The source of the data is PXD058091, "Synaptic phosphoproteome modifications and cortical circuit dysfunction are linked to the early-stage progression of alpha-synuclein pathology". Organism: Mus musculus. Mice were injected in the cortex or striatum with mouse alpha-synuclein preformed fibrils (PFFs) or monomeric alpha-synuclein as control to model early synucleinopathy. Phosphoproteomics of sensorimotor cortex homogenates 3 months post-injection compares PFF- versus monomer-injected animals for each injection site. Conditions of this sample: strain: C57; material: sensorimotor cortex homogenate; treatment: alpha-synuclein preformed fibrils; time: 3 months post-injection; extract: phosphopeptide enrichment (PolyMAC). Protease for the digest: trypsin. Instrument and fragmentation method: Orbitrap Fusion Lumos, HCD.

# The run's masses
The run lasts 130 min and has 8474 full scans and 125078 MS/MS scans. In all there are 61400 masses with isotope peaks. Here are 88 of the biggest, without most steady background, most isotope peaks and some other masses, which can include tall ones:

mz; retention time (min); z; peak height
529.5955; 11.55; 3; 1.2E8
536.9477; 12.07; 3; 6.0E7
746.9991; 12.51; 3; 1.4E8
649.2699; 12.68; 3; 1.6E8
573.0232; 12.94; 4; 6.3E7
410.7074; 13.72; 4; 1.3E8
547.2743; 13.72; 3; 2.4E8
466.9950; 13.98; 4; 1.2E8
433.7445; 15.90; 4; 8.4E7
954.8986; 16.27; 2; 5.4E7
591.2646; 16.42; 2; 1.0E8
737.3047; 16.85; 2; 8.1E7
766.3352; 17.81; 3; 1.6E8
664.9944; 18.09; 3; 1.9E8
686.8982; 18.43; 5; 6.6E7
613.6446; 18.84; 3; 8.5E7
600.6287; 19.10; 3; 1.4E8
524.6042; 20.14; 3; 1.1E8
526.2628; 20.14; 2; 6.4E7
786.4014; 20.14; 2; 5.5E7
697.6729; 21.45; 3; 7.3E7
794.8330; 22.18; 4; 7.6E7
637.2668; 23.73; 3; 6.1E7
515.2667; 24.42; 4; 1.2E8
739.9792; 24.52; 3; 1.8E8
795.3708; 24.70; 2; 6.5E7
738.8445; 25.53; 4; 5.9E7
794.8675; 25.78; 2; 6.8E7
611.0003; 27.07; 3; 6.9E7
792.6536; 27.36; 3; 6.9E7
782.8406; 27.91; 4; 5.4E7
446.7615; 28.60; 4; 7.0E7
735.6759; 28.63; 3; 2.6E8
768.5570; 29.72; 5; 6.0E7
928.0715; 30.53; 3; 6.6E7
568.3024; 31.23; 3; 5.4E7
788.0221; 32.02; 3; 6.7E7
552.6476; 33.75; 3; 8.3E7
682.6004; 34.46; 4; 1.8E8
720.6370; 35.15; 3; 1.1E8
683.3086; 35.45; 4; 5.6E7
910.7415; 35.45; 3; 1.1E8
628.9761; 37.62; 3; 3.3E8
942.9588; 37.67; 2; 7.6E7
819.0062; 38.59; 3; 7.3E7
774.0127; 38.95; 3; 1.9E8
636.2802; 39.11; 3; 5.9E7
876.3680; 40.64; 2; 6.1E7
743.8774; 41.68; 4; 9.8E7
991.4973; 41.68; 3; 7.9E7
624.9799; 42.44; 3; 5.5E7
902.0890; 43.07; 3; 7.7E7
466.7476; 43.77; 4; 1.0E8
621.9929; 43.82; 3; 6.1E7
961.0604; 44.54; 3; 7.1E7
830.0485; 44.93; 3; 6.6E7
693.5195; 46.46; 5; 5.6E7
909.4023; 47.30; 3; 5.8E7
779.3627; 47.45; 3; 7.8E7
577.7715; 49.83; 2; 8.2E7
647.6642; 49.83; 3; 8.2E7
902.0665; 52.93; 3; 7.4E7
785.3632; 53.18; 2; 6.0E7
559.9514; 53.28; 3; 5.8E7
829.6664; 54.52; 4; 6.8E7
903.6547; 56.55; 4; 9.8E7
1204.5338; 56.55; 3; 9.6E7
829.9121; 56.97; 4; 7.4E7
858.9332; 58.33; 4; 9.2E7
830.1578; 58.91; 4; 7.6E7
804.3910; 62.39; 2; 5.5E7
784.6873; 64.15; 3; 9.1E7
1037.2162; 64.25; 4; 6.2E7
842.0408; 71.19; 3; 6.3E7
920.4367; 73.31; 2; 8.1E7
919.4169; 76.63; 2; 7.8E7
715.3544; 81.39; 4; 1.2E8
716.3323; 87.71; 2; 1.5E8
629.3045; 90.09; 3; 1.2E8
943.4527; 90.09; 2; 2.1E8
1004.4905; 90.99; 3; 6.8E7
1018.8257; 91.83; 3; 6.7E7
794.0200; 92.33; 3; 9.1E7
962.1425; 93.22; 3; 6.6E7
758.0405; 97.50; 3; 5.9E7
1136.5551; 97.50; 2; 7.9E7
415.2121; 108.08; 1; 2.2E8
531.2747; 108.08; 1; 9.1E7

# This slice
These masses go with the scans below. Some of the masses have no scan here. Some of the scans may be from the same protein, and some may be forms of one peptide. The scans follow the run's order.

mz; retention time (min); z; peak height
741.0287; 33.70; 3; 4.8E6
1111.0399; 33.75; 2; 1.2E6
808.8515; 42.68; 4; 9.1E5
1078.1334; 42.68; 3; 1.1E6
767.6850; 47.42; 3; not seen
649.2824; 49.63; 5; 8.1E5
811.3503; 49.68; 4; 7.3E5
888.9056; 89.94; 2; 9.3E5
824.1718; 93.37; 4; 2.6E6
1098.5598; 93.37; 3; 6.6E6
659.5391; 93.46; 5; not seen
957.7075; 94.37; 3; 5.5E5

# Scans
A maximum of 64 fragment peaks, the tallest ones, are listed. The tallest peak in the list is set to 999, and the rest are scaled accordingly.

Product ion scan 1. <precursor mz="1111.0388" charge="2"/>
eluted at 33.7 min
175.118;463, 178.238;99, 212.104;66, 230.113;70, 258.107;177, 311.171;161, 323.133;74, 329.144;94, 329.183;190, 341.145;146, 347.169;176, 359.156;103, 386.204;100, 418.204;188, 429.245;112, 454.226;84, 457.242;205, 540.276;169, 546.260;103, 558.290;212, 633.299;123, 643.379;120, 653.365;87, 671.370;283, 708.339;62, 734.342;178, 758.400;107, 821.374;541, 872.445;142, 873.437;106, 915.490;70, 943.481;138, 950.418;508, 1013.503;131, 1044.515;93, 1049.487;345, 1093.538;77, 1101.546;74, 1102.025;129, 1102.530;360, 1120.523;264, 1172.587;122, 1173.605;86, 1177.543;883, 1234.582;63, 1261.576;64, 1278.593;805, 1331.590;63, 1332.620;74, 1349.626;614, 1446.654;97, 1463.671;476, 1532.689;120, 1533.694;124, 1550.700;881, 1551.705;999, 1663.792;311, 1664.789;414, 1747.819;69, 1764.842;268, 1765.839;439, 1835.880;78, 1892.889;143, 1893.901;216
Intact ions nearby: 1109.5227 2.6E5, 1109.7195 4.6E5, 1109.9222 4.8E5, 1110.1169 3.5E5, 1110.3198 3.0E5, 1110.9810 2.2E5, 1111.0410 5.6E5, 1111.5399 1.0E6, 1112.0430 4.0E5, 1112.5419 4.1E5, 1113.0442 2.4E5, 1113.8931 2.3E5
Best hit: KAEGATLSNATGAVESTSQAGDR, 99%
Protein: Protein kinase C and casein kinase substrate in neurons protein 1 (Pacsin1, Q61644)
Assigned peaks: y1 (175.118), GAT-H2O internal (212.104), GAT internal (230.113), AEG internal (258.107), b3-H2O (311.171), AEGA internal (329.144), b3 (329.183), y3 (347.169), EGAT internal (359.156), b4 (386.204), y4 (418.204), a5 (429.245), b5 (457.242), b6-H2O (540.276), y5 (546.260), b6 (558.290), y6 (633.299), a7 (643.379), b7-H2O (653.365), b7 (671.370), y7 (734.342), b8 (758.400), y8 (821.374), b9 (872.445), a10 (915.490), b10 (943.481), y9 (950.418), b11 (1044.515), y10 (1049.487), b12 (1101.546), precursor-H2O++ (1102.025), precursor-NH3++ (1102.530), y11 (1120.523), b13 (1172.587), y12 (1177.543), y13-NH3 (1261.576), y13 (1278.593), y14-NH3 (1332.620), y14 (1349.626), y15-NH3 (1446.654), y15 (1463.671), y16-H2O (1532.689), y16-NH3 (1533.694), y16 (1550.700), y16 M+1 (1551.705), y17 (1663.792), y17 M+1 (1664.789), y18-NH3 (1747.819), y18 (1764.842), y18 M+1 (1765.839), y19 (1835.880), y20 (1892.889), y20 M+1 (1893.901)

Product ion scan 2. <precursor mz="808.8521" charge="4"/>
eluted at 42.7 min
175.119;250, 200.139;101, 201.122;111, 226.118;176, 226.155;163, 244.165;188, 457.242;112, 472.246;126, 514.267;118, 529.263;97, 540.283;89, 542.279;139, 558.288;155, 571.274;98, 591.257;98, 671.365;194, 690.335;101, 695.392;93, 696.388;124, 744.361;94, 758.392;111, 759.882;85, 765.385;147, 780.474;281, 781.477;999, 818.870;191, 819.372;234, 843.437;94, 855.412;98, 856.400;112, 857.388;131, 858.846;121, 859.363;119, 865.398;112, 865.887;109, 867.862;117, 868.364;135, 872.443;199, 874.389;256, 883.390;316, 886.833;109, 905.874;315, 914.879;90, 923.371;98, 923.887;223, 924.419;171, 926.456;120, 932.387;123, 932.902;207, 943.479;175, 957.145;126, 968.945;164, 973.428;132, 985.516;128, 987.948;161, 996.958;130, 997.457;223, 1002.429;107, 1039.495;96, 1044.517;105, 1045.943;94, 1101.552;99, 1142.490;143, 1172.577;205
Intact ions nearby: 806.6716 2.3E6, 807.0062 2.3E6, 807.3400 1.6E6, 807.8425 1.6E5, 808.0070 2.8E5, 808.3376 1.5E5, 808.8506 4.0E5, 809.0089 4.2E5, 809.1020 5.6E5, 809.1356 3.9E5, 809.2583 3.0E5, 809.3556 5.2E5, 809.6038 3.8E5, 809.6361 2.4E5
Best hit: KAEGATLSNATGAVESTSQAGDRGSVS(ph)S(ph)YDR, 10%; else KAEGATLSNATGAVESTSQAGDRGS(ph)VSS(ph)YDR, 5%; else KAEGATLSNATGAVESTSQAGDRGS(ph)VS(ph)SYDR, 5%; else KAEGATLSNATGAVESTS(ph)QAGDRGSVSS(ph)YDR, 5%
Same sequence; the site is what is uncertain.
Protein: Protein kinase C and casein kinase substrate in neurons protein 1 (Pacsin1, Q61644), if the peptide is right
Assigned peaks, assuming the first: y1 (175.119), b2 (200.139), b5 (457.242), b10++ (472.246), b6-H2O (540.283), b12-H2O++ (542.279), b6 (558.288), b7 (671.365), b16++ (744.361), b8 (758.392), b9-NH3 (855.412), y16-H3PO4++ (867.862), y16-H3PO4++ M+1 (868.364), b9 (872.443), b10-NH3 (926.456), y17-H3PO4++ (932.387), b10 (943.479), b11 (1044.517), y20-H3PO4++ (1045.943), b12 (1101.552), b13 (1172.577)

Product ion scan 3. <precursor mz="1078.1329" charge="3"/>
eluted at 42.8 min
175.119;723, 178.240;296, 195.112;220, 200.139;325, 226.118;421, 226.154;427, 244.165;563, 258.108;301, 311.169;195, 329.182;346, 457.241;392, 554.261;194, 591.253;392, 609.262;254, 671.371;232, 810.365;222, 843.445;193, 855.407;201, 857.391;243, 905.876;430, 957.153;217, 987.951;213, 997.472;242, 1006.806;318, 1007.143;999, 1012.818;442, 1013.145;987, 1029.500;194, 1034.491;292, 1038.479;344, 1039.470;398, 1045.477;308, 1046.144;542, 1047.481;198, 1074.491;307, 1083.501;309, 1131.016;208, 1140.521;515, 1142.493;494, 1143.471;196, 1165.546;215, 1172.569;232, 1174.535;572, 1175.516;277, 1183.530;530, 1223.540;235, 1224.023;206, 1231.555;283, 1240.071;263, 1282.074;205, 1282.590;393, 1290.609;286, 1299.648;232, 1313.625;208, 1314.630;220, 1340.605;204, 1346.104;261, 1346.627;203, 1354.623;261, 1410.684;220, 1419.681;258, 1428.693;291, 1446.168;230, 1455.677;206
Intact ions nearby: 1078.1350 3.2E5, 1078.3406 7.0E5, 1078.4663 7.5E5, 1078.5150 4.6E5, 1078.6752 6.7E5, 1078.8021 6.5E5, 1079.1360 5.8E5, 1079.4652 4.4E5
Best hit: KAEGATLSNATGAVESTSQAGDRGS(ph)VS(ph)SYDR, 10%; else KAEGATLSNATGAVESTSQAGDRGS(ph)VSS(ph)YDR, 10%; else KAEGATLSNATGAVESTS(ph)QAGDRGSVS(ph)SYDR, 5%; else KAEGATLSNATGAVES(ph)TSQAGDRGSVS(ph)SYDR, 5%
Same sequence; the site is what is uncertain.
Protein: Protein kinase C and casein kinase substrate in neurons protein 1 (Pacsin1, Q61644), if the peptide is right
Assigned peaks, assuming the first: y1 (175.119), b2 (200.139), b3-H2O (311.169), b3 (329.182), b5 (457.241), y5-H3PO4 (609.262), b7 (671.371), precursor-H3PO4+++ (1045.477)

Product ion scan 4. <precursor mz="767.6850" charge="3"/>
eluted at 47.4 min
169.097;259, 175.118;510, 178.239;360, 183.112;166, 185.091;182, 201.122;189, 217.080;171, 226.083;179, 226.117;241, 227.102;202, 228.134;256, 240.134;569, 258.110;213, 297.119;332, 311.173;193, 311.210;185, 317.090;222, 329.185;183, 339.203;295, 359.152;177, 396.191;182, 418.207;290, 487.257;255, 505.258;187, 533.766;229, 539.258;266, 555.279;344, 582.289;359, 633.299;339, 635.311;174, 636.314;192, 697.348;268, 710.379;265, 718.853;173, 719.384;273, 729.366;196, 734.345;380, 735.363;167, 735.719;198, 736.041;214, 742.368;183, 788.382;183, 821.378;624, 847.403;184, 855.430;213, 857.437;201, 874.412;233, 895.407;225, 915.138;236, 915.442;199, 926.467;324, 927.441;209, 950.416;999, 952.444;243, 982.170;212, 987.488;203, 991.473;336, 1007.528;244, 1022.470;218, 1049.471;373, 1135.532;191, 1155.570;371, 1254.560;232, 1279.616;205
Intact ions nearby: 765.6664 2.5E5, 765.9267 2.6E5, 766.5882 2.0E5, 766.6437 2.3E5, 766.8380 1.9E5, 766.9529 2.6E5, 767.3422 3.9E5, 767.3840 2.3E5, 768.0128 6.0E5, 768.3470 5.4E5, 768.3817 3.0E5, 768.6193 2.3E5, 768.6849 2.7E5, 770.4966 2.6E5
Best hit: KAEGATLSNAT(ph)GAVESTSQAGDR, 40%; else KAEGAT(ph)LSNATGAVESTSQAGDR, 25%; else KAEGATLS(ph)NATGAVESTSQAGDR, 20%
Same sequence; the site is what is uncertain.
Protein: Protein kinase C and casein kinase substrate in neurons protein 1 (Pacsin1, Q61644)
Assigned peaks, assuming the first: y1 (175.118), b2-NH3 (183.112), b4-NH3++ (185.091), GAV internal (228.134), AEG internal (258.110), b3-H2O (311.173), b3 (329.185), y4 (418.207), y6 (633.299), y7 (734.345), b16-H3PO4++ (735.363), y8 (821.378), b9-NH3 (855.430), b10-NH3 (926.467), y9 (950.416), y10 (1049.471)

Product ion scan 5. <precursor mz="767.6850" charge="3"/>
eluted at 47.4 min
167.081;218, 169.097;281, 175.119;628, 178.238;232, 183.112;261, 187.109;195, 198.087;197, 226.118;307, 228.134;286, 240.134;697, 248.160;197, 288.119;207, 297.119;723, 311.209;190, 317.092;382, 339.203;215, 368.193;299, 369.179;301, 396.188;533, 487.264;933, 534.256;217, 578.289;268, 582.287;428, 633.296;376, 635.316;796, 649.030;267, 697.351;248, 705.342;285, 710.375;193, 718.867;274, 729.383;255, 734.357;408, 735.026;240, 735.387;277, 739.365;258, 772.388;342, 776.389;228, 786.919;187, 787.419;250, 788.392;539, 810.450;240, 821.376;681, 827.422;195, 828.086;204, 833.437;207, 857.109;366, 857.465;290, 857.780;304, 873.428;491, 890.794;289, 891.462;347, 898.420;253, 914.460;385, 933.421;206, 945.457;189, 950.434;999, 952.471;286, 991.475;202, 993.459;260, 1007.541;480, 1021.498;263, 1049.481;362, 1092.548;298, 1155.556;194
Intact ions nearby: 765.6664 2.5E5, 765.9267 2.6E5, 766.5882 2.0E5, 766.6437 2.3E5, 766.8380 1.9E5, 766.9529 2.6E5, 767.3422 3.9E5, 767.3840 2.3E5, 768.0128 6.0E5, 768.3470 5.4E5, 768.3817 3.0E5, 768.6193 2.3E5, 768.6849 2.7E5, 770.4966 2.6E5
Best hit: KAEGAT(ph)LSNATGAVESTSQAGDR, 40%; else KAEGATLS(ph)NATGAVESTSQAGDR, 35%; else KAEGATLSNAT(ph)GAVESTSQAGDR, 10%
Same sequence; the site is what is uncertain.
Protein: Protein kinase C and casein kinase substrate in neurons protein 1 (Pacsin1, Q61644)
Assigned peaks, assuming the first: y1 (175.119), b2-NH3 (183.112), GAV internal (228.134), b4-H2O (368.193), b4-NH3 (369.179), y6 (633.296), y7 (734.357), precursor-H3PO4+++ (735.026), y8 (821.376), b19-H2O++ (933.421), y9 (950.434), y10 (1049.481)

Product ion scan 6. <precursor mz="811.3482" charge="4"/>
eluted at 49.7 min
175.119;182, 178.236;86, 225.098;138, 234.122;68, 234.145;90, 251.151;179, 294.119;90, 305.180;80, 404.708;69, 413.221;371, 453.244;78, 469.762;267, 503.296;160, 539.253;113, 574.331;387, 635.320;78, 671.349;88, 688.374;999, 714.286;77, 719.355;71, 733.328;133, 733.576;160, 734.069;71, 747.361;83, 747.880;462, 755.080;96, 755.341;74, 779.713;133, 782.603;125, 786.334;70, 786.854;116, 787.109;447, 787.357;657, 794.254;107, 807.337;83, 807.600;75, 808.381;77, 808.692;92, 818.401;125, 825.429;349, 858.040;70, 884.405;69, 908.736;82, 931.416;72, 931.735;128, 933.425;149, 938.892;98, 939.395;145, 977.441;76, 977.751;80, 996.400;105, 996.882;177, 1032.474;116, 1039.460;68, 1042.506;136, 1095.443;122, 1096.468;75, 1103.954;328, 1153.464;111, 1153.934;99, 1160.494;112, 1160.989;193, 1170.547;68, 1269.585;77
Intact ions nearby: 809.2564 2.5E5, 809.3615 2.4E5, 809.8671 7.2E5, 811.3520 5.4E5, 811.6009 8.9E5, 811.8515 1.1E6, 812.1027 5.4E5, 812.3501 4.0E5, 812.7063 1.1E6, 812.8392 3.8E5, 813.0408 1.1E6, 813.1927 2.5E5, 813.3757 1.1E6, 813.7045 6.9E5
Best hit: KS(ph)HSANDSEEFFREDDSGADLHNATNLR, 35%; else KSHS(ph)ANDSEEFFREDDSGADLHNATNLR, 35%; else KSHSANDS(ph)EEFFREDDSGADLHNATNLR, 15%
Same sequence; the site is what is uncertain.
Protein: Uncharacterized protein KIAA0930 homolog (Q3UE31)
Assigned peaks, assuming the first: y1 (175.119), y7-NH3++ (404.708), y7++ (413.221), y8++ (469.762), y4 (503.296), y5 (574.331), y6-NH3 (671.349), y6 (688.374), precursor-H3PO4++++ (786.854), y21+++ (808.381), y7 (825.429), b16-H3PO4++ (938.892), b16-H3PO4++ M+1 (939.395), b19++ (1095.443), b20-H3PO4++ (1103.954), b21-H3PO4++ (1160.494), b21-H3PO4++ M+1 (1160.989)

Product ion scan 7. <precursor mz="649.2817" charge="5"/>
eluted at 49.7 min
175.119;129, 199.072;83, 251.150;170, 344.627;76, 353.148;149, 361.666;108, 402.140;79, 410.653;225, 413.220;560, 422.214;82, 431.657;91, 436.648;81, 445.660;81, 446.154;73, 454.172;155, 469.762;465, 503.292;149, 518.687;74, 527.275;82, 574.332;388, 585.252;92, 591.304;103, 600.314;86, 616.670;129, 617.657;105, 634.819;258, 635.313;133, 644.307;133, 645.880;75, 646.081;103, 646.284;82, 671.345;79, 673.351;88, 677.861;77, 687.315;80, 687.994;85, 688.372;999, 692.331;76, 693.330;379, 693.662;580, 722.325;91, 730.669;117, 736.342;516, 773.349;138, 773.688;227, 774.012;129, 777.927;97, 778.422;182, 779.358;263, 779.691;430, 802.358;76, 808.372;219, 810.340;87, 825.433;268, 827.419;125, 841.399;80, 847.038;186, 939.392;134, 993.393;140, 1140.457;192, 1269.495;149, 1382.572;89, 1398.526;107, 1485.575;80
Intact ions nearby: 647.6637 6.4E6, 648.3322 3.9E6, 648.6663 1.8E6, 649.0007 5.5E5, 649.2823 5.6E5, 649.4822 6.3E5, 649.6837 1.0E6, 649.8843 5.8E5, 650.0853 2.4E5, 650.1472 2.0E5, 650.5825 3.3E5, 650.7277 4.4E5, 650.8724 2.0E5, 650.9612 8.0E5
Best hit: KS(ph)HSANDSEEFFREDDSGADLHNATNLR, 50%; else KSHS(ph)ANDSEEFFREDDSGADLHNATNLR, 45%
Same sequence; the site is what is uncertain.
Protein: Uncharacterized protein KIAA0930 homolog (Q3UE31)
Assigned peaks, assuming the first: y1 (175.119), LH internal (251.150), b6-NH3++ (344.627), b7-H3PO4++ (361.666), b7-NH3++ (402.140), b7++ (410.653), y7++ (413.220), b4-H3PO4 (422.214), b8-NH3++ (445.660), NDSE internal (446.154), b8++ (454.172), y8++ (469.762), y4 (503.292), b9++ (518.687), y9++ (527.275), y5 (574.332), y11++ (591.304), y12++ (634.819), y17+++ (644.307), precursor-NH3^5 (645.880), precursor-NH3^5 M+1 (646.081), precursor-NH3^5 M+2 (646.284), y6-NH3 (671.345), y6 (688.372), y13++ (692.331), y18+++ (693.330), y18+++ M+1 (693.662), b7-H3PO4 (722.325), y19+++ (736.342), y20+++ (779.358), y20+++ M+1 (779.691), y21+++ (808.372), y7 (825.433), b22-NH3++ (1269.495)

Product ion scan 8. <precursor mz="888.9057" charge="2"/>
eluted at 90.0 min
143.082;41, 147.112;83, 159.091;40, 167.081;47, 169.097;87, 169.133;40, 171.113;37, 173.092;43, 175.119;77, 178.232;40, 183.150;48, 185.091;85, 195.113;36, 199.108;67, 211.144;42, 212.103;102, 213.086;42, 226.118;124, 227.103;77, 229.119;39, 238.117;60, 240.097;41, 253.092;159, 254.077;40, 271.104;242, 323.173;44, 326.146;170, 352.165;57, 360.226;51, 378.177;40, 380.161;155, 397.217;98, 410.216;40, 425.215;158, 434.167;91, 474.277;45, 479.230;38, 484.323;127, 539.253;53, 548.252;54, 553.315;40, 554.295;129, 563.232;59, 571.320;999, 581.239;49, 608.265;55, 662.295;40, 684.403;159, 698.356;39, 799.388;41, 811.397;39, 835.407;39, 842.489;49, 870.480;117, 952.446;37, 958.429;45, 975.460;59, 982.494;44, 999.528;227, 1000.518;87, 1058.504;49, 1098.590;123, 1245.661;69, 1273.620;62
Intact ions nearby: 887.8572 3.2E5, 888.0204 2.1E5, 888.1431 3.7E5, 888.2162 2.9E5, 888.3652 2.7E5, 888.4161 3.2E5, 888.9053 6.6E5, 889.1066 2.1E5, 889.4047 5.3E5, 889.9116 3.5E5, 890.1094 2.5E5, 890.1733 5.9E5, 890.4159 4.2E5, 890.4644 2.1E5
Best hit: NS(ph)SYFVEWIPNNVK, 50%; else NSS(ph)YFVEWIPNNVK, 50%
Same sequence; the site is what is uncertain.
Protein: Tubulin beta-4B chain (Tubb4b, P68372) (or a close relative)
Assigned peaks, assuming the first: y1 (147.112), immonium W (159.091), IP-CO internal (183.150), IP internal (211.144), PN internal (212.103), VE internal (229.119), b3-H3PO4 (271.104), PNN internal (326.146), y3 (360.226), PNNV internal (425.215), b4-H3PO4 (434.167), YFVE internal (539.253), y5-NH3 (554.295), y5 (571.320), b5-H3PO4 (581.239), y6 (684.403), y7 (870.480), y8-NH3 (982.494), y8 (999.528), y9 (1098.590), y10 (1245.661)

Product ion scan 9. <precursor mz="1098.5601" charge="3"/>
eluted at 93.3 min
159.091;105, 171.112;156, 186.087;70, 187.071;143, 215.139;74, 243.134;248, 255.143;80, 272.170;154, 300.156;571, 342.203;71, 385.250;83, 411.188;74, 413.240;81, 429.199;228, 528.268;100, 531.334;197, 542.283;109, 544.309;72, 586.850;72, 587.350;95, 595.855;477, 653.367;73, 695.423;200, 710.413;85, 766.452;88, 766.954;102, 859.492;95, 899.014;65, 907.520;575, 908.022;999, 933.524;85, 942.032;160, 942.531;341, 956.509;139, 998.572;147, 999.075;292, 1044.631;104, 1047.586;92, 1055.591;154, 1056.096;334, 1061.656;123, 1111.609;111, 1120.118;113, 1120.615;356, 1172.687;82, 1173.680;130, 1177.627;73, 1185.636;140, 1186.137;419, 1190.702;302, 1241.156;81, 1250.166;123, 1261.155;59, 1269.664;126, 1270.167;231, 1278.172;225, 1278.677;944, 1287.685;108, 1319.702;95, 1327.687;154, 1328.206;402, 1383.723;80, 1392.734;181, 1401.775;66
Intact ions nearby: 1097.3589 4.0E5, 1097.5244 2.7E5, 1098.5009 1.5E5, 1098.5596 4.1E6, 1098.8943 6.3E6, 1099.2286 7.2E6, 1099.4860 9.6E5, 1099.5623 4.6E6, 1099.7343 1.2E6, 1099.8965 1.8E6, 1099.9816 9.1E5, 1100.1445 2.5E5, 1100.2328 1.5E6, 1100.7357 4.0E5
Best hit: IGELEVGQMENIS(ph)PGQIIDEPIRPVNIPR, 99%
Protein: Unconventional myosin-Va (Myo5a, Q99104)
Assigned peaks: b2 (171.112), GQ internal (186.087), GE internal (187.071), EL-CO internal (215.139), EL internal (243.134), y2-NH3 (255.143), y2 (272.170), b3 (300.156), LEV internal (342.203), b4 (413.240), GELE internal (429.199), y9++ (531.334), b5 (542.283), y10-H2O++ (586.850), y10-H2O++ M+1 (587.350), y10++ (595.855), y11++ (653.367), y6 (695.423), y13++ (766.452), y13++ M+1 (766.954), y16-NH3++ (899.014), y16++ (907.520), y16++ M+1 (908.022), y17-H3PO4++ (942.032), y17-H3PO4++ M+1 (942.531), y18-H3PO4++ (998.572), y18-H3PO4++ M+1 (999.075), y9-NH3 (1044.631), y19-H3PO4++ (1055.591), y19-H3PO4++ M+1 (1056.096), y9 (1061.656), y20-H3PO4++ (1120.118), y10-H2O (1172.687), y10-NH3 (1173.680), y21-H3PO4++ (1185.636), y10 (1190.702), y23-H3PO4++ (1278.172), y12-NH3 (1401.775)

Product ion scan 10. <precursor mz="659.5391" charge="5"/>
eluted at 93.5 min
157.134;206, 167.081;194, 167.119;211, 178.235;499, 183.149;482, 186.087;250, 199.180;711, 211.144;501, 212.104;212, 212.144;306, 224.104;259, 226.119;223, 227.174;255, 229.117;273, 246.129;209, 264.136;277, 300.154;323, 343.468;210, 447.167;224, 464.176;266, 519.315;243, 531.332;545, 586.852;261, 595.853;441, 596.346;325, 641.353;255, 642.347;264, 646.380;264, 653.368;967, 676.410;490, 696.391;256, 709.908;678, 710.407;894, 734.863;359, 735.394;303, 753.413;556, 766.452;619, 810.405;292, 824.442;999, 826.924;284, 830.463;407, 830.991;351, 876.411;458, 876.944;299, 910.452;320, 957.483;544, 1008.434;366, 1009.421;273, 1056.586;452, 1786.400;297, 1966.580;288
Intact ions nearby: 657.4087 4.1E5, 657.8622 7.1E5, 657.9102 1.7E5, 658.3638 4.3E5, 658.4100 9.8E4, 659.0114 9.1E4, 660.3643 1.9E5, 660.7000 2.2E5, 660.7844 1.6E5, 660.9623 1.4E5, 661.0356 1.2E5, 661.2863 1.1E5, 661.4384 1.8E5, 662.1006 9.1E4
Same neutral mass as scan 9, in a different charge state and at about the same time. Recurring here: that scan's b3, y9++, y10++, y11++ and y13++.
Best hit: IGELEVGQMENIS(ph)PGQIIDEPIRPVNIPR, 90%
Protein: Unconventional myosin-Va (Myo5a, Q99104)
Assigned peaks: b3 (300.154), y9++ (531.332), y10-H2O++ (586.852), y10++ (595.853), b6 (641.353), y11++ (653.368), y12++ (709.908), y12++ M+1 (710.407), y13++ (766.452)

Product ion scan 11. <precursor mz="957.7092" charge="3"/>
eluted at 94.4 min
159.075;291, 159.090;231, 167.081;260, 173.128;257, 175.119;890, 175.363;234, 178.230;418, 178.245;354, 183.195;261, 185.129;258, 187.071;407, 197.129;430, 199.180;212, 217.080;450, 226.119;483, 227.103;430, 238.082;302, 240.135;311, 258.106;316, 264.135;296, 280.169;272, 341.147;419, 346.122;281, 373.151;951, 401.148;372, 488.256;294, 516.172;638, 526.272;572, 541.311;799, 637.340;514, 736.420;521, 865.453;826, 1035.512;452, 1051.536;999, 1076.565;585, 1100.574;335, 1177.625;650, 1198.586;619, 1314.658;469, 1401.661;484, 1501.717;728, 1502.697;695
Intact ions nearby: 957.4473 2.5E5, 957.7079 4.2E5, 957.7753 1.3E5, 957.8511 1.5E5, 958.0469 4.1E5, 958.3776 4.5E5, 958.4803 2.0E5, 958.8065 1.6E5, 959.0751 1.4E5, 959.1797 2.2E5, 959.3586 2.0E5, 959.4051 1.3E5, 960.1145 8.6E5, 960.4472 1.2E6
Best hit: (ac)-SGS(ph)YDEAS(ph)EEITDSFWEVGNYKR, 45%; else (ac)-S(ph)GSYDEAS(ph)EEITDSFWEVGNYKR, 10%; else (ac)-SGSY(ph)DEAS(ph)EEITDSFWEVGNYKR, 10%; else (ac)-SGS(ph)Y(ph)DEASEEITDSFWEVGNYKR, 5%
Same sequence; the site is what is uncertain.
Protein: Protein kinase C and casein kinase substrate in neurons protein 1 (Pacsin1, Q61644), if the peptide is right
Assigned peaks, assuming the first: a2 (159.075), immonium W (159.090), y1 (175.119), b2 (187.071), y8++ (526.272), y5 (637.340), y6 (736.420), y7 (865.453), y8 (1051.536), y9 (1198.586), y12 (1501.717)

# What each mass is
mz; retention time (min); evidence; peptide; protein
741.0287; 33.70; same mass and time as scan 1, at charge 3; KAEGATLSNATGAVESTSQAGDR; Pacsin1
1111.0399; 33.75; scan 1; KAEGATLSNATGAVESTSQAGDR; Pacsin1
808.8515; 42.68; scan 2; KAEGATLSNATGAVESTSQAGDRGSVS(ph)S(ph)YDR (only a guess); Pacsin1, if the peptide is right
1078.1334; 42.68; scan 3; KAEGATLSNATGAVESTSQAGDRGS(ph)VS(ph)SYDR (only a guess); Pacsin1, if the peptide is right
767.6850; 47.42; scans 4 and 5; KAEGATLSNAT(ph)GAVESTSQAGDR (site uncertain); Pacsin1
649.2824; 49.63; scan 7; KS(ph)HSANDSEEFFREDDSGADLHNATNLR (site uncertain); Uncharacterized protein KIAA0930 homolog (Q3UE31)
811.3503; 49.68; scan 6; KS(ph)HSANDSEEFFREDDSGADLHNATNLR (site uncertain); Uncharacterized protein KIAA0930 homolog (Q3UE31)
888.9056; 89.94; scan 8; NS(ph)SYFVEWIPNNVK (site uncertain); Tubb4b (or a close relative)
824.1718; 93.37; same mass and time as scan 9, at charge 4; IGELEVGQMENIS(ph)PGQIIDEPIRPVNIPR; Myo5a
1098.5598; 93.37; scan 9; IGELEVGQMENIS(ph)PGQIIDEPIRPVNIPR; Myo5a
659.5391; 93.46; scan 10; IGELEVGQMENIS(ph)PGQIIDEPIRPVNIPR; Myo5a
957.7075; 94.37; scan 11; (ac)-SGS(ph)YDEAS(ph)EEITDSFWEVGNYKR (only a guess); Pacsin1, if the peptide is right